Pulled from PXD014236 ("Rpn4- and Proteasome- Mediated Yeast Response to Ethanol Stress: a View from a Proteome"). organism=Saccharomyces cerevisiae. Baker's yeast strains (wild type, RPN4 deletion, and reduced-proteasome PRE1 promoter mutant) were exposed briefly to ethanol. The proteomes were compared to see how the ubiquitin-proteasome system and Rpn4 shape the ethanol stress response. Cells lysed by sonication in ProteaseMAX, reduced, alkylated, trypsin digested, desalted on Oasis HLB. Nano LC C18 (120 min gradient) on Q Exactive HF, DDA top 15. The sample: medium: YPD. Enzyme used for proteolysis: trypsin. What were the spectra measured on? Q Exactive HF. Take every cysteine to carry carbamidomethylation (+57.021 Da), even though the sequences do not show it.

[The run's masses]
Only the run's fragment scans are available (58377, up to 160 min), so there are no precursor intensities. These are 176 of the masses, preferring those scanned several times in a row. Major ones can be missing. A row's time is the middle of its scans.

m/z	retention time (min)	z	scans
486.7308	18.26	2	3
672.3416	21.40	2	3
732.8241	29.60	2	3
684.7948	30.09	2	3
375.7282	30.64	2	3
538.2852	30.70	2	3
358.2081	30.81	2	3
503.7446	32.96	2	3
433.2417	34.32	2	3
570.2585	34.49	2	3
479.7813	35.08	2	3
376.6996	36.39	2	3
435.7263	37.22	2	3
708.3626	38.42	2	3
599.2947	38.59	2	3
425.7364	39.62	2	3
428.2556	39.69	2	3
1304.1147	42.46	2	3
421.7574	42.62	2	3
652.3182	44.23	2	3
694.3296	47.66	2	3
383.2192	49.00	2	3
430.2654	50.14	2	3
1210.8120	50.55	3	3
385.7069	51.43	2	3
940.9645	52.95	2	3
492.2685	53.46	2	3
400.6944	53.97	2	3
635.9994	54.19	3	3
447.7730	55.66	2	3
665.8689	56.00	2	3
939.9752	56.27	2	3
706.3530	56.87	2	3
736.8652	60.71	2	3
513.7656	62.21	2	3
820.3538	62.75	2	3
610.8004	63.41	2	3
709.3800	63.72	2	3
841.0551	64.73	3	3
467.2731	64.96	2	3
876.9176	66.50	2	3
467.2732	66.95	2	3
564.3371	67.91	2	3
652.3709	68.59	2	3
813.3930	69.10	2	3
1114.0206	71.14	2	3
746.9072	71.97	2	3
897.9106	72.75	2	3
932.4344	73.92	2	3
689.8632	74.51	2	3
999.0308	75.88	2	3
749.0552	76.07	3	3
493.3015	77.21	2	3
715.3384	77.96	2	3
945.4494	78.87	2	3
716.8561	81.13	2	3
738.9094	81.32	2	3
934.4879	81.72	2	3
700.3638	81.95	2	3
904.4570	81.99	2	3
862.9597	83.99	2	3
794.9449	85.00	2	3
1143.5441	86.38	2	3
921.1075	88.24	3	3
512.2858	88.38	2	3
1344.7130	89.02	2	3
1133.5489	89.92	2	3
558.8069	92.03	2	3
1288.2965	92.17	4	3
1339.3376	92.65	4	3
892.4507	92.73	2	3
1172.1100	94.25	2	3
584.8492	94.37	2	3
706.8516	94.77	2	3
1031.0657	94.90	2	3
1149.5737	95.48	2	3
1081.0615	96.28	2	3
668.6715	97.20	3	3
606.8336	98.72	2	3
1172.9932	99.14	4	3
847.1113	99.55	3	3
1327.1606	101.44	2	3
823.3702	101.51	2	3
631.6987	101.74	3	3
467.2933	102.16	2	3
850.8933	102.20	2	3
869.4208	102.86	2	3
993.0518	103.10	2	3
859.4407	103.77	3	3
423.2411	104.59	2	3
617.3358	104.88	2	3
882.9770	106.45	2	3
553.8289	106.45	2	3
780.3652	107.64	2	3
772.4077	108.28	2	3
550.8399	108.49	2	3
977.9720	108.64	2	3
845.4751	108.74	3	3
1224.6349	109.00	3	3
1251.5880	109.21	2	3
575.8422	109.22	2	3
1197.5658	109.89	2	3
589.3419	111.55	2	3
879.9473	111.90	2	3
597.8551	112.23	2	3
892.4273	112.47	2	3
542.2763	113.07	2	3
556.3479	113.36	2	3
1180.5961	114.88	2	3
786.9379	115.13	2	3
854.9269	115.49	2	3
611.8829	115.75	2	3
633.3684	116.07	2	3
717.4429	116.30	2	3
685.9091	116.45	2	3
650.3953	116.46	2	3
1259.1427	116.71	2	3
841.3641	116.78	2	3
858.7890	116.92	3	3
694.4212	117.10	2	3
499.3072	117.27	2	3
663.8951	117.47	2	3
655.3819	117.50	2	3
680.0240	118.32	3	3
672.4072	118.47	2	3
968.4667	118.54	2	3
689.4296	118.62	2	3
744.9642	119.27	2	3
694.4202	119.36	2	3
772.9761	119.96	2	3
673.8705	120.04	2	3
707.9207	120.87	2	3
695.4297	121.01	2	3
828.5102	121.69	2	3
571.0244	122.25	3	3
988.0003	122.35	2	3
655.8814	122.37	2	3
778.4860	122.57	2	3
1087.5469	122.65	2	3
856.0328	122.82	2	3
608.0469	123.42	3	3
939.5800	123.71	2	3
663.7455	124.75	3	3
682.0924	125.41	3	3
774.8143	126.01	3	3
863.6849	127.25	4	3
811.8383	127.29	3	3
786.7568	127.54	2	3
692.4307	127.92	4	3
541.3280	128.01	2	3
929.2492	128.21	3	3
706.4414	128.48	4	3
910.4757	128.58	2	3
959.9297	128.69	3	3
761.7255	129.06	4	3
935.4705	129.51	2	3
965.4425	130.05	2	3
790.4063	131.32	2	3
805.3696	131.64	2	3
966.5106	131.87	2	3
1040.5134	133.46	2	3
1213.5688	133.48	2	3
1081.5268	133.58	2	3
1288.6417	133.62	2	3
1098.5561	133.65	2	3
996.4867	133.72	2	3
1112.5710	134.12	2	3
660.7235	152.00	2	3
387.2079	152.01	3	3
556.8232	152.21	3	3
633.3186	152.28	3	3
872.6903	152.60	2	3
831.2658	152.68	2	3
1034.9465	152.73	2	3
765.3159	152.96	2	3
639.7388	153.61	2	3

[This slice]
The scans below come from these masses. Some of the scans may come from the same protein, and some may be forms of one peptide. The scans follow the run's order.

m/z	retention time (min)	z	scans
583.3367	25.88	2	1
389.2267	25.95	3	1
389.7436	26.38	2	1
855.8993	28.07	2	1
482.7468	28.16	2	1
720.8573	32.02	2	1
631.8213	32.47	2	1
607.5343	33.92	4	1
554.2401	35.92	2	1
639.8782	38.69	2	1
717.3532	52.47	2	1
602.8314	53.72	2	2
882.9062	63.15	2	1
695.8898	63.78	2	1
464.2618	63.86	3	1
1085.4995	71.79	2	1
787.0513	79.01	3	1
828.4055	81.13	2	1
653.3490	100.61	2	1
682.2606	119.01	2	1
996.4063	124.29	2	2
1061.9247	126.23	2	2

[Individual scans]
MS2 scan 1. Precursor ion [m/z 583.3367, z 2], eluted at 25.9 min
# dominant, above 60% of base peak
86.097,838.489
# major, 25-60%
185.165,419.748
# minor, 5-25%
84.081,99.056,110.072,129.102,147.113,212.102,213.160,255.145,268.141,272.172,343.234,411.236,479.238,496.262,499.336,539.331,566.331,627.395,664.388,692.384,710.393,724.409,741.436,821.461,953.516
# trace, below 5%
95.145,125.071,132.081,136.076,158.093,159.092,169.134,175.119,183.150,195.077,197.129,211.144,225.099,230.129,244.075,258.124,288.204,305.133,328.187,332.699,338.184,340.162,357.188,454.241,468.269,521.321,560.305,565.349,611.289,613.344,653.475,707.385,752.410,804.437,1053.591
Potential peptides:
  IVDPNQRPVK 99%
Source protein: RNA annealing protein YRA1 (YRA1, Q12159)
Ion assignments:
mz,ion
84.081,immonium K-NH3
86.097,immonium L/I
129.102,y1-H2O
147.113,y1
169.134,PV-CO internal
185.165,a2
197.129,PV internal
212.102,PN internal
213.160,b2
328.187,b3
340.162,PNQ internal
343.234,y3
411.236,y7-NH3 2+
419.748,y7 2+
496.262,PNQR internal
499.336,y4
627.395,y5
692.384,PNQRPV internal
724.409,y6-NH3
741.436,y6
821.461,y7-NH3
838.489,y7
953.516,y8

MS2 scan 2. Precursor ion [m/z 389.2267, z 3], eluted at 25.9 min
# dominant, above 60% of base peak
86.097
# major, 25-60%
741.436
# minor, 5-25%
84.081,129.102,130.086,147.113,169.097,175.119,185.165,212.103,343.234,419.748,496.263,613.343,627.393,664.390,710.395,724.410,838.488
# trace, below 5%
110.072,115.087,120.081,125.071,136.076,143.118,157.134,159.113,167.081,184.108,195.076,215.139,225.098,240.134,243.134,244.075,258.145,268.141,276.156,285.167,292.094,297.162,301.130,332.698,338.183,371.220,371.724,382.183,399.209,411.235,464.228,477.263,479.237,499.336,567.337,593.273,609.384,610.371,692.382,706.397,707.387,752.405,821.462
Same neutral mass as scan 1, in a different charge state and at about the same time. The peaks in common include scan 1's y1, y3, y4, y5, y6, y7 and y7 2+.
Potential peptides:
  IVDPNQRPVK 99%
Source protein: RNA annealing protein YRA1 (YRA1, Q12159)
Ion assignments:
mz,ion
84.081,immonium K-NH3
86.097,immonium L/I
129.102,y1-H2O
130.086,y1-NH3
147.113,y1
184.108,PN-CO internal
185.165,a2
212.103,PN internal
285.167,QR internal
343.234,y3
371.220,y6 2+
399.209,NQR internal
411.235,y7-NH3 2+
419.748,y7 2+
477.263,y8 2+
496.263,PNQR internal
499.336,y4
610.371,y5-NH3
627.393,y5
692.382,PNQRPV internal
724.410,y6-NH3
741.436,y6
821.462,y7-NH3
838.488,y7

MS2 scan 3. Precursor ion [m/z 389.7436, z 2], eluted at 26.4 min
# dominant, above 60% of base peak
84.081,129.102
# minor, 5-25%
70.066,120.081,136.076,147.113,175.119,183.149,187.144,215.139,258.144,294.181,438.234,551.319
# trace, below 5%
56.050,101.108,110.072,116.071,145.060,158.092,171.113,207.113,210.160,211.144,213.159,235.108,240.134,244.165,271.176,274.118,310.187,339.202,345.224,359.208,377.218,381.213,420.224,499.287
Potential peptides:
  KVIGSFK 99%
Source protein: Translationally-controlled tumor protein homolog (TMA19, P35691)
Ion assignments:
mz,ion
84.081,immonium K-NH3
101.108,a1
120.081,immonium F
129.102,y1-H2O
147.113,y1
210.160,b2-H2O
211.144,b2-NH3
240.134,IGS-H2O internal
258.144,IGS internal
294.181,y2
381.213,y3
420.224,y4-H2O
438.234,y4
551.319,y5

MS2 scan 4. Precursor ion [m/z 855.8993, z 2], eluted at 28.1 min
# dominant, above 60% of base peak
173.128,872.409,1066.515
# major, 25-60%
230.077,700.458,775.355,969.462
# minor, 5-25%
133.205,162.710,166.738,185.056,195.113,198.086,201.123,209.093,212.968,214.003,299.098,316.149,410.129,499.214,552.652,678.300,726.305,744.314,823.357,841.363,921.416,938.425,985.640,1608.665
Potential peptides:
  SIDNSQPPPPSNTNDK 90%
Source protein: Mitochondrial inner membrane i-AAA protease supercomplex subunit YME1 (YME1, P32795)
Ion assignments:
mz,ion
173.128,a2
195.113,PP internal
201.123,b2
230.077,DN internal
316.149,b3
499.214,b5-H2O
678.300,y6
775.355,y7
872.409,y8
969.462,y9
1066.515,y10

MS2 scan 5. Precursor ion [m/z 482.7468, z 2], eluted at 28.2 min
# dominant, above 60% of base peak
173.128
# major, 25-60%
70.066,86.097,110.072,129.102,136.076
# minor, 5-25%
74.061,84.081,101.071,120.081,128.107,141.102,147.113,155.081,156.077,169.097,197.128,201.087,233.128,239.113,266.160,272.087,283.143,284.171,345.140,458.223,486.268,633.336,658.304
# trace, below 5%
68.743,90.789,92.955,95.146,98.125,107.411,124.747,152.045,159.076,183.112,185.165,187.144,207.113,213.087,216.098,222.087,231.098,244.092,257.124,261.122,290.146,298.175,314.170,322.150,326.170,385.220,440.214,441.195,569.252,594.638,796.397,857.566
Potential peptides:
  APYFTTHK 95%
Source protein: Homocysteine/cysteine synthase (MET17, P06106)
Ion assignments:
mz,ion
70.066,immonium P
74.061,immonium T
84.081,immonium K-NH3
110.072,immonium H
120.081,immonium F
129.102,y1-H2O
136.076,immonium Y
141.102,a2
147.113,y1
169.097,b2
266.160,y2-H2O
284.171,y2
385.220,y3
486.268,y4
633.336,y5
796.397,y6

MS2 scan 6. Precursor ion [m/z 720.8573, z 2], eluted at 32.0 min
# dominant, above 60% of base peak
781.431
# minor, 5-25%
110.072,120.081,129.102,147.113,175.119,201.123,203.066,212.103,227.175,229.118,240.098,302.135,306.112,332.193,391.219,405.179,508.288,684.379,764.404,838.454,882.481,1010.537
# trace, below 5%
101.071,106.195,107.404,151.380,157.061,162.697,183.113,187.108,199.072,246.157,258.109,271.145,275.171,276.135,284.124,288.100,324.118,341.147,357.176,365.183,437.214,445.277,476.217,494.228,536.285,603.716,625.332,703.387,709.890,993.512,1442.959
Potential peptides:
  SDVEQTPPNQVAR 99%
Source protein: Phosphopantothenoylcysteine decarboxylase subunit VHS3 (VHS3, Q08438)
Ion assignments:
mz,ion
101.071,immonium Q
175.119,y1
201.123,VE-CO internal
203.066,b2
212.103,PN internal
229.118,VE internal
240.098,EQ-H2O internal
246.157,y2
258.109,EQ internal
284.124,b3-H2O
302.135,b3
357.176,VEQ internal
391.219,y7 2+
437.214,PPNQ internal
536.285,PPNQV internal
684.379,y6
764.404,y7-NH3
781.431,y7
882.481,y8
993.512,y9-NH3
1010.537,y9

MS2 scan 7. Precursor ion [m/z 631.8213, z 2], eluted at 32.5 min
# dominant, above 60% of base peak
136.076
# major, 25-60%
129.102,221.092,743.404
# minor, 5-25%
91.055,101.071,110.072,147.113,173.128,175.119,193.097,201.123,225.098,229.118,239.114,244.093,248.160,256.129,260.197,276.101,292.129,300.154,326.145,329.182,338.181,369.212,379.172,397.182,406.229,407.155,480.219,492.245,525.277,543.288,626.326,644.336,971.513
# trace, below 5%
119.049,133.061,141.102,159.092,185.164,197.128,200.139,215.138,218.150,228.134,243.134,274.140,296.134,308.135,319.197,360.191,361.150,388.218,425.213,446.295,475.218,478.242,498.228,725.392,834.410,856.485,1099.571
Potential peptides:
  YGADIVTHSATK 99%
Source protein: Homocysteine/cysteine synthase (MET17, P06106)
Ion assignments:
mz,ion
110.072,immonium H
129.102,y1-H2O
136.076,immonium Y
147.113,y1
173.128,VT-CO internal
193.097,a2
201.123,VT internal
221.092,b2
225.098,HS internal
229.118,DI internal
239.114,TH internal
244.093,GAD internal
248.160,y2
292.129,b3
296.134,HSA internal
300.154,ADI internal
308.135,THS-H2O internal
319.197,y3
326.145,THS internal
338.181,VTH internal
388.218,y4-H2O
397.182,THSA internal
406.229,y4
407.155,b4
425.213,VTHS internal
525.277,y5-H2O
543.288,y5
626.326,y6-H2O
644.336,y6
725.392,y7-H2O
743.404,y7
856.485,y8
971.513,y9
1099.571,y11

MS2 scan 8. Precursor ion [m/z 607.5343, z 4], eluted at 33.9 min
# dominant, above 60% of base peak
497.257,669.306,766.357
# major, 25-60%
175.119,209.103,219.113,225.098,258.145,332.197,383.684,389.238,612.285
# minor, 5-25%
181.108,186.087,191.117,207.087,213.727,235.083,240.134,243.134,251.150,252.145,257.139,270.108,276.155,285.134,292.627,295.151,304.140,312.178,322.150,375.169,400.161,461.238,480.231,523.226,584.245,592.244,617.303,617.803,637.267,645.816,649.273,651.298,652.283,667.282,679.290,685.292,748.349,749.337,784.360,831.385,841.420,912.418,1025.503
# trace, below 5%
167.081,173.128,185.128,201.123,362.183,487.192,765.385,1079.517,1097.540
Potential peptides:
  PSHFDTVQLHAGQENPGDNAHR 99%
Source protein: Homocysteine/cysteine synthase (MET17, P06106)
Ion assignments:
mz,ion
167.081,b2-H2O
173.128,TV-CO internal
175.119,y1
181.108,HA-CO internal
186.087,GQ internal
201.123,TV internal
207.087,SH-H2O internal
209.103,HA internal
225.098,SH internal
251.150,LH internal
257.139,HF-CO internal
270.108,PGD internal
285.134,HF internal
292.627,b5 2+
295.151,y2-NH3
304.140,b3-H2O
312.178,y2
322.150,b3
375.169,y7-NH3 2+
383.684,y7 2+
400.161,HFD internal
480.231,y4-NH3
487.192,SHFD internal
497.257,y4
584.245,b5
592.244,PGDNAH internal
612.285,y5
617.303,b11 2+
617.803,b11 2+ M+1
645.816,b12 2+
651.298,y6-H2O
652.283,y6-NH3
667.282,b6-H2O
669.306,y6
685.292,b6
748.349,y20 3+
749.337,y7-NH3
766.357,y7
784.360,b7
831.385,b15 2+
912.418,b8
1025.503,b9

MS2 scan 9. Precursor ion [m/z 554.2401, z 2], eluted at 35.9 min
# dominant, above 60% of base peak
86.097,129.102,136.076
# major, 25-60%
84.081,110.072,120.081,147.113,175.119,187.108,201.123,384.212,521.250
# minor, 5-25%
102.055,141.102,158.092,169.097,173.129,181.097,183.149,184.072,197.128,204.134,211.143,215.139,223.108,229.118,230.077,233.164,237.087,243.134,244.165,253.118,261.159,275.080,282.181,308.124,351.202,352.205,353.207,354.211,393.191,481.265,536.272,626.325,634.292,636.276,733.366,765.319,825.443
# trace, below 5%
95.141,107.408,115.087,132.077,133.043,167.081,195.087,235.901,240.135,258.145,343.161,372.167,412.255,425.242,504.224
Potential peptides:
  NDLEDQMSR 99%
Source protein: WD repeat-containing protein JIP5 (JIP5, Q06214)
Ion assignments:
mz,ion
86.097,immonium L/I
102.055,immonium E
158.092,y1-NH3
175.119,y1
230.077,b2
343.161,b3
393.191,y3
504.224,y4-NH3
521.250,y4
636.276,y5
765.319,y6

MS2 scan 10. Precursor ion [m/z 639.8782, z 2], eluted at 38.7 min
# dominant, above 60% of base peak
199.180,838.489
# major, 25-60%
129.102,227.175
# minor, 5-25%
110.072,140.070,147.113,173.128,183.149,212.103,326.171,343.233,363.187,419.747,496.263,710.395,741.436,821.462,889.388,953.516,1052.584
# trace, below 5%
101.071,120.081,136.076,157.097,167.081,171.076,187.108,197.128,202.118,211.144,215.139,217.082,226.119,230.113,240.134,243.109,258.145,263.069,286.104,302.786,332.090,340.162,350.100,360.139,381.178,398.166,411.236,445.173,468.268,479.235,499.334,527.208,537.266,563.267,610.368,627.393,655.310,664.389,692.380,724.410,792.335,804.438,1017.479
Compared with scan 1, this peptide measures about 113.08 Da heavier. Recurring here: scan 1's y1, y3, y4, y5, y6, y7, y7 2+ and y8.
Potential peptides:
  LIVDPNQRPVK 99%
Source protein: RNA annealing protein YRA1 (YRA1, Q12159)
Ion assignments:
mz,ion
101.071,immonium Q
129.102,y1-H2O
147.113,y1
197.128,PV internal
199.180,a2
212.103,PN internal
227.175,b2
243.109,NQ internal
340.162,PNQ internal
343.233,y3
411.236,y7-NH3 2+
419.747,y7 2+
496.263,PNQR internal
499.334,y4
610.368,y5-NH3
627.393,y5
692.380,PNQRPV internal
724.410,y6-NH3
741.436,y6
821.462,y7-NH3
838.489,y7
953.516,y8
1052.584,y9

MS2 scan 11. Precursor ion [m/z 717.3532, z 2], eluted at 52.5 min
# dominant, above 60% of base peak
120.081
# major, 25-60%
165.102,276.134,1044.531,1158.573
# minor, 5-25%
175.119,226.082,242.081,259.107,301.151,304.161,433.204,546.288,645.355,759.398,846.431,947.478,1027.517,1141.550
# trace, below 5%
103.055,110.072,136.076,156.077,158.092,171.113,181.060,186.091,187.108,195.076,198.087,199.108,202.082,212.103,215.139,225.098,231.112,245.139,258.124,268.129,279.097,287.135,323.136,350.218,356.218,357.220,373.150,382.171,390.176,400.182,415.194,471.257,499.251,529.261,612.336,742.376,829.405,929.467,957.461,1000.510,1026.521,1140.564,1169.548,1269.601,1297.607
Potential peptides:
  FQNPTSNVLEER 99%
Source protein: Homocysteine/cysteine synthase (MET17, P06106)
Ion assignments:
mz,ion
120.081,immonium F
158.092,y1-NH3
171.113,PT-CO internal
175.119,y1
199.108,PT internal
202.082,SN internal
212.103,NP internal
258.124,b2-H2O
259.107,b2-NH3
276.134,b2
287.135,y2-NH3
301.151,SNV internal
304.161,y2
373.150,b3-NH3
390.176,b3
400.182,NPTS internal
415.194,y3-H2O
433.204,y3
499.251,PTSNV internal
529.261,y4-NH3
546.288,y4
612.336,PTSNVL internal
645.355,y5
742.376,y6-NH3
759.398,y6
829.405,y7-NH3
846.431,y7
929.467,y8-H2O
947.478,y8
1026.521,y9-H2O
1027.517,y9-H2O M+1
1044.531,y9
1140.564,y10-H2O
1141.550,y10-NH3
1158.573,y10
1269.601,y11-NH3

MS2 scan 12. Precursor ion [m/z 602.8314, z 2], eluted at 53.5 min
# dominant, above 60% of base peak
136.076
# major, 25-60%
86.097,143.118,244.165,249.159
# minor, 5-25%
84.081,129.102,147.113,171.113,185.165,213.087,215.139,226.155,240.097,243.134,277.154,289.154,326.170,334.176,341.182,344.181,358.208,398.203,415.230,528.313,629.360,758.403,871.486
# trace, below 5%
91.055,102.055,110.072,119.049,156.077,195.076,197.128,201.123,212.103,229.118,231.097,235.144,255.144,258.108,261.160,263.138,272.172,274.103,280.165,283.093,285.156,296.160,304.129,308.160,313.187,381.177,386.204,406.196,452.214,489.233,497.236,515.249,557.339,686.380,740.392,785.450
Potential peptides:
  AVYLETIGNPK 99%
Source protein: Homocysteine/cysteine synthase (MET17, P06106)
Ion assignments:
mz,ion
84.081,immonium K-NH3
86.097,immonium L/I
102.055,immonium E
129.102,y1-H2O
136.076,immonium Y
143.118,a2
147.113,y1
171.113,b2
197.128,TI-H2O internal
212.103,NP internal
213.087,ET-H2O internal
215.139,TI internal
226.155,y2-H2O
231.097,ET internal
235.144,VY-CO internal
243.134,LE internal
244.165,y2
249.159,YL-CO internal
263.138,VY internal
277.154,YL internal
285.156,IGN internal
326.170,LET-H2O internal
334.176,b3
341.182,y3-NH3
344.181,LET internal
358.208,y3
386.204,TIGN internal
398.203,y4-NH3
406.196,YLE internal
415.230,y4
528.313,y5
629.360,y6
740.392,y7-H2O
758.403,y7
871.486,y8

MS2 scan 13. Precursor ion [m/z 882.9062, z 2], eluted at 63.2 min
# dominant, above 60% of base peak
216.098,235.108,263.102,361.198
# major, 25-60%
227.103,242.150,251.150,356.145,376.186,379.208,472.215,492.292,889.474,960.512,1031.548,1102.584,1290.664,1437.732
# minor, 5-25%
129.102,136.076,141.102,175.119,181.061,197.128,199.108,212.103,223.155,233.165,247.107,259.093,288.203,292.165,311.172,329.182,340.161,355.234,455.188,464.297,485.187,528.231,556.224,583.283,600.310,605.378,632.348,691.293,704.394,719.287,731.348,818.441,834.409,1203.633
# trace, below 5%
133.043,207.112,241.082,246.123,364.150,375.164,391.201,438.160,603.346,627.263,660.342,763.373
Potential peptides:
  DFIAPEEEAYKPNQN 99%
Source protein: KRR1 small subunit processome component (KRR1, P25586)
Ion assignments:
mz,ion
136.076,immonium Y
235.108,a2
263.102,b2
340.161,PNQ internal
356.145,PEE internal
364.150,EAY internal
375.164,y3
376.186,b3
455.188,y4-NH3
472.215,y4
485.187,PEEE internal
556.224,PEEEA internal
583.283,y5-NH3
600.310,y5
719.287,PEEEAY internal
763.373,y6
834.409,y7

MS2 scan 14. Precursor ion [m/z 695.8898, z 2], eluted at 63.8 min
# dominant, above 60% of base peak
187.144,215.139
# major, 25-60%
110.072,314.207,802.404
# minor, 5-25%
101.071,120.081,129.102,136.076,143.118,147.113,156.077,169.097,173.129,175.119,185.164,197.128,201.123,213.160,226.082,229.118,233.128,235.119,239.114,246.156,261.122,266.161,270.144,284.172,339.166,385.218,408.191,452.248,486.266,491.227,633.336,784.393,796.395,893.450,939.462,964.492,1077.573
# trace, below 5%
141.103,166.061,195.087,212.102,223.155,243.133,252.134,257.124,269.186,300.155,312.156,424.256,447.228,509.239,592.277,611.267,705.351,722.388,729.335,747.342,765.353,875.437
Compared with scan 5, this peptide measures about 426.29 Da heavier. Recurring here: scan 5's y1, y2, y3, y4, y5 and y6.
Potential peptides:
  TLVIAPYFTTHK 99%
Source protein: Homocysteine/cysteine synthase (MET17, P06106)
Ion assignments:
mz,ion
110.072,immonium H
120.081,immonium F
129.102,y1-H2O
136.076,immonium Y
141.103,AP-CO internal
147.113,y1
169.097,AP internal
185.164,LV-CO internal
187.144,a2
197.128,b2-H2O
213.160,LV internal
215.139,b2
233.128,PY-CO internal
239.114,TH internal
261.122,PY internal
266.161,y2-H2O
284.172,y2
314.207,b3
385.218,y3
408.191,PYF internal
447.228,y7 2+
486.266,y4
509.239,PYFT internal
633.336,y5
747.342,PYFTTH internal
796.395,y6
875.437,y7-H2O
893.450,y7
964.492,y8
1077.573,y9

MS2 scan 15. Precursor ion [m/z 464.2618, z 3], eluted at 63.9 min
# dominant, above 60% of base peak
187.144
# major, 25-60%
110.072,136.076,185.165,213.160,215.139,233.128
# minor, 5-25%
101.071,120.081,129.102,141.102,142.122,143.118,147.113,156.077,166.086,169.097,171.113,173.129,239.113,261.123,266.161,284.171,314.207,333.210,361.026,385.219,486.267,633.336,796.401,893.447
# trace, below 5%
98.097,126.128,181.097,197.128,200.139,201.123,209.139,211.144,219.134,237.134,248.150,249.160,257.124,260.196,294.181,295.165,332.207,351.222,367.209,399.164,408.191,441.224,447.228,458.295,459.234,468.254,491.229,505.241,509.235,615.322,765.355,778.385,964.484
Same neutral mass as scan 14, at another charge and at about the same time. The peaks in common include that scan's y2, y3, y4, y5, y6, y7, y7 2+ and y8.
Potential peptides:
  TLVIAPYFTTHK 99%
Source protein: Homocysteine/cysteine synthase (MET17, P06106)
Ion assignments:
mz,ion
110.072,immonium H
120.081,immonium F
129.102,y1-H2O
136.076,immonium Y
141.102,AP-CO internal
147.113,y1
169.097,AP internal
185.165,LV-CO internal
187.144,a2
197.128,b2-H2O
213.160,LV internal
215.139,b2
233.128,PY-CO internal
239.113,TH internal
261.123,PY internal
266.161,y2-H2O
284.171,y2
314.207,b3
367.209,y3-H2O
385.219,y3
408.191,PYF internal
447.228,y7 2+
468.254,y4-H2O
486.267,y4
509.235,PYFT internal
615.322,y5-H2O
633.336,y5
778.385,y6-H2O
796.401,y6
893.447,y7
964.484,y8

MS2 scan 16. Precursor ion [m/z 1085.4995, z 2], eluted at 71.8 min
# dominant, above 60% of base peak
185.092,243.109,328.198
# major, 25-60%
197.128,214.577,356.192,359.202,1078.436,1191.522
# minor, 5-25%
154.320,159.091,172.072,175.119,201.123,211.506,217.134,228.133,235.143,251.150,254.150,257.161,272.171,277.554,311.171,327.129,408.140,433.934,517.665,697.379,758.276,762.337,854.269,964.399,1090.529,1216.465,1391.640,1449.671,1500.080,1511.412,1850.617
Potential peptides:
  LSFTGGTDSILNSDNSSDSPR 90%
Source protein: Phosphopantothenoylcysteine decarboxylase subunit VHS3 (VHS3, Q08438)
Ion assignments:
mz,ion
175.119,y1
201.123,b2
272.171,y2
359.202,y3
762.337,y7
964.399,y9
1078.436,y10
1191.522,y11
1391.640,y13

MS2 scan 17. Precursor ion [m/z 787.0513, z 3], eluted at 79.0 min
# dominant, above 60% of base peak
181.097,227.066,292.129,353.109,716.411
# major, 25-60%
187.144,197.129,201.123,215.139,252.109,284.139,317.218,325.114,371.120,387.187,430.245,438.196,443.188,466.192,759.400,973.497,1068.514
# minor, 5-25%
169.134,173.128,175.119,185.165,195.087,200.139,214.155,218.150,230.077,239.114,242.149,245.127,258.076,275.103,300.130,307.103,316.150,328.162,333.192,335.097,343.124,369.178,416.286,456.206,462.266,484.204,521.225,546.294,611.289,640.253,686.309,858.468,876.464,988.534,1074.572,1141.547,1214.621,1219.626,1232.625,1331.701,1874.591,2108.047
Potential peptides:
  EDGSLVWNHTFVDVDNNVVAK isolated at M+1 90%
Source protein: Uncharacterized protein YMR106W-A (YMR106W-A, P9WEJ3)
Ion assignments:
mz,ion
200.139,y2-H2O
201.123,y2-NH3
218.150,y2
227.066,b2-H2O
317.218,y3
328.162,NNV internal
371.120,b4-H2O
416.286,y4
443.188,VDNN internal
484.204,b5-H2O
759.400,y7
858.468,y8
973.497,y9
1219.626,y11

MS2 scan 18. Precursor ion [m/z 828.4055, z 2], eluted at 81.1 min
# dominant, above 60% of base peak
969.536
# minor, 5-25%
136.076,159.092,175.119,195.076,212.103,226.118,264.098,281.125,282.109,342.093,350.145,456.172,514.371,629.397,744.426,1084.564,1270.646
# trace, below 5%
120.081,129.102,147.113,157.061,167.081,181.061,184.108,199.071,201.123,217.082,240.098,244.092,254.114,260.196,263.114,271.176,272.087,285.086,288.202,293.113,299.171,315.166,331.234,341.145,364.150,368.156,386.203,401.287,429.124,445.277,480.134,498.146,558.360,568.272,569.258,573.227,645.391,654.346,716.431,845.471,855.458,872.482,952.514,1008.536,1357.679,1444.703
Potential peptides:
  NPSSWDPQDDLLLR 99%
Source protein: Transcriptional regulatory protein DOT6 (DOT6, P40059)
Ion assignments:
mz,ion
159.092,immonium W
175.119,y1
184.108,a2
195.076,b2-NH3
212.103,b2
226.118,PQ internal
244.092,QD internal
271.176,y2-NH3
281.125,b3-H2O
282.109,b3-NH3
288.202,y2
341.145,DPQ internal
368.156,b4-H2O
401.287,y3
456.172,DPQD internal
514.371,y4
569.258,PQDDL internal
573.227,PSSWD internal
629.397,y5
744.426,y6
855.458,y7-NH3
872.482,y7
952.514,y8-NH3
969.536,y8
1084.564,y9
1270.646,y10
1357.679,y11
1444.703,y12

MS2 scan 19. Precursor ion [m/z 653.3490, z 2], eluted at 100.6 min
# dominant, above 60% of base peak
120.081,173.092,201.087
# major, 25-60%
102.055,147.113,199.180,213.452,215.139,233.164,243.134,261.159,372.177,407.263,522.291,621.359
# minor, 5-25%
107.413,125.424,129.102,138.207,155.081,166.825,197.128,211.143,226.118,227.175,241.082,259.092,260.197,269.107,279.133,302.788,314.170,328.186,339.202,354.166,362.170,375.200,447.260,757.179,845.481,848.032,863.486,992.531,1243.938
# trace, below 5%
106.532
Potential peptides:
  AELEEIVDFLK 99%
Source protein: Mitochondrial inner membrane i-AAA protease supercomplex subunit YME1 (YME1, P32795)
Ion assignments:
mz,ion
102.055,immonium E
120.081,immonium F
129.102,y1-H2O
147.113,y1
173.092,a2
201.087,b2
215.139,EL-CO internal
233.164,FL-CO internal
241.082,EE-H2O internal
243.134,EL internal
259.092,EE internal
260.197,y2
261.159,FL internal
314.170,b3
328.186,IVD internal
354.166,ELE-H2O internal
362.170,VDF internal
372.177,ELE internal
407.263,y3
522.291,y4
621.359,y5
845.481,y7-H2O
863.486,y7
992.531,y8

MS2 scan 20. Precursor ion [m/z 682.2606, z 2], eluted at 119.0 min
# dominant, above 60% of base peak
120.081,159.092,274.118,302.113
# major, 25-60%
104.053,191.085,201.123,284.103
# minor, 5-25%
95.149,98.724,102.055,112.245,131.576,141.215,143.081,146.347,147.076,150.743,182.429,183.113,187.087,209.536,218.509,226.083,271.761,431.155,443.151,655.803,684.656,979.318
Potential peptides: no confident match

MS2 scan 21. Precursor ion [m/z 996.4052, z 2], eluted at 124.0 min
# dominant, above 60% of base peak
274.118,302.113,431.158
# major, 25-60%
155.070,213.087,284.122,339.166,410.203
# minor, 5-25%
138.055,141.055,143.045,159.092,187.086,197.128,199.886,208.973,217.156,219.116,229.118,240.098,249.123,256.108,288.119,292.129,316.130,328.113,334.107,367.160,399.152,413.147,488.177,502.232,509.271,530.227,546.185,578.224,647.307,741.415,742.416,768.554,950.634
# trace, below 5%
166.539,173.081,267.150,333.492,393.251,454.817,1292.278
Potential peptides:
  DWEFFTGESMDPDAM[+15.9949]VV 65%
  something unlisted 35%
Source protein: Translationally-controlled tumor protein homolog (TMA19, P35691), if the peptide is right
Ion assignments:
mz,ion
159.092,immonium W
217.156,y2
274.118,a2
284.122,PDA internal
288.119,TGE internal
302.113,b2
328.113,DPD internal
334.107,SMD internal
399.152,DPDA internal
413.147,b3-H2O
431.158,b3
530.227,PDAM[+15.9949]V internal
578.224,b4
647.307,y6

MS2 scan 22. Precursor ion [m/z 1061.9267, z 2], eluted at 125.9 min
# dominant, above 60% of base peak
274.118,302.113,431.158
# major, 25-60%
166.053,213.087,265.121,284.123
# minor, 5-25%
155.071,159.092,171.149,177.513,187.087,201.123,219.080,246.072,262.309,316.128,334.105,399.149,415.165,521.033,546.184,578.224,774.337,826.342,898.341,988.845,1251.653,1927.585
Potential peptides:
  DWEFFTGESMDPDAMVVM[+15.9949] 90%
Source protein: Translationally-controlled tumor protein homolog (TMA19, P35691)
Ion assignments:
mz,ion
159.092,immonium W
166.053,y1
201.123,y2-CH4SO
213.087,DP internal
219.080,SM internal
265.121,y2
274.118,a2
284.123,PDA internal
302.113,b2
316.128,WE internal
334.105,SMD internal
399.149,DPDA internal
415.165,PDAM internal
431.158,b3
578.224,b4
826.342,b6

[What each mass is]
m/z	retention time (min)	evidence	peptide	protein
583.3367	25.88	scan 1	IVDPNQRPVK	YRA1
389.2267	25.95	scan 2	IVDPNQRPVK	YRA1
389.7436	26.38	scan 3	KVIGSFK	TMA19
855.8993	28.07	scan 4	SIDNSQPPPPSNTNDK	YME1
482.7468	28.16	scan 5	APYFTTHK	MET17
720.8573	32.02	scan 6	SDVEQTPPNQVAR	VHS3
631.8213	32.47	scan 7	YGADIVTHSATK	MET17
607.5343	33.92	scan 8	PSHFDTVQLHAGQENPGDNAHR	MET17
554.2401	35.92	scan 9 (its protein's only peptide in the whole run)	NDLEDQMSR	JIP5 (rests on one peptide)
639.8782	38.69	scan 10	LIVDPNQRPVK	YRA1
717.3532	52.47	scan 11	FQNPTSNVLEER	MET17
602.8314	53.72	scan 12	AVYLETIGNPK	MET17
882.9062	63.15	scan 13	DFIAPEEEAYKPNQN	KRR1
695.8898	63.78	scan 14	TLVIAPYFTTHK	MET17
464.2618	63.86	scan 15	TLVIAPYFTTHK	MET17
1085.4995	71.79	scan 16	LSFTGGTDSILNSDNSSDSPR	VHS3
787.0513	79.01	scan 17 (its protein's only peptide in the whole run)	EDGSLVWNHTFVDVDNNVVAK isolated at M+1	YMR106W-A (rests on one peptide)
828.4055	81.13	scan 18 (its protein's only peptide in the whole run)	NPSSWDPQDDLLLR	DOT6 (rests on one peptide)
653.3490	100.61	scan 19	AELEEIVDFLK	YME1
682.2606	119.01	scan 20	unknown	-
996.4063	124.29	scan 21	DWEFFTGESMDPDAM[+15.9949]VV (uncertain)	TMA19, if the peptide is right
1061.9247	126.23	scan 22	DWEFFTGESMDPDAMVVM[+15.9949]	TMA19

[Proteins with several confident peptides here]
- Scans 1, 2 and 10: 2 peptides of RNA annealing protein YRA1 (YRA1, Q12159). These scans cover residues 155-165 of its 226 residues.
- Scans 3 and 22: 2 peptides of Translationally-controlled tumor protein homolog (TMA19, P35691). These scans cover residues 119-143 of its 167 residues. Scan 21 may belong here too.
- Scans 4 and 19: 2 peptides of Mitochondrial inner membrane i-AAA protease supercomplex subunit YME1 (YME1, P32795). These scans cover residues 76-91 and 291-301 of its 747 residues.
- Scans 5, 7, 8, 11, 12, 14 and 15: 6 peptides of Homocysteine/cysteine synthase (MET17, P06106). These scans cover residues 2-23, 59-70, 150-160, 198-209 and 387-398 of its 444 residues.
- Scans 6 and 16: 2 peptides of Phosphopantothenoylcysteine decarboxylase subunit VHS3 (VHS3, Q08438). These scans cover residues 103-115 and 180-200 of its 674 residues.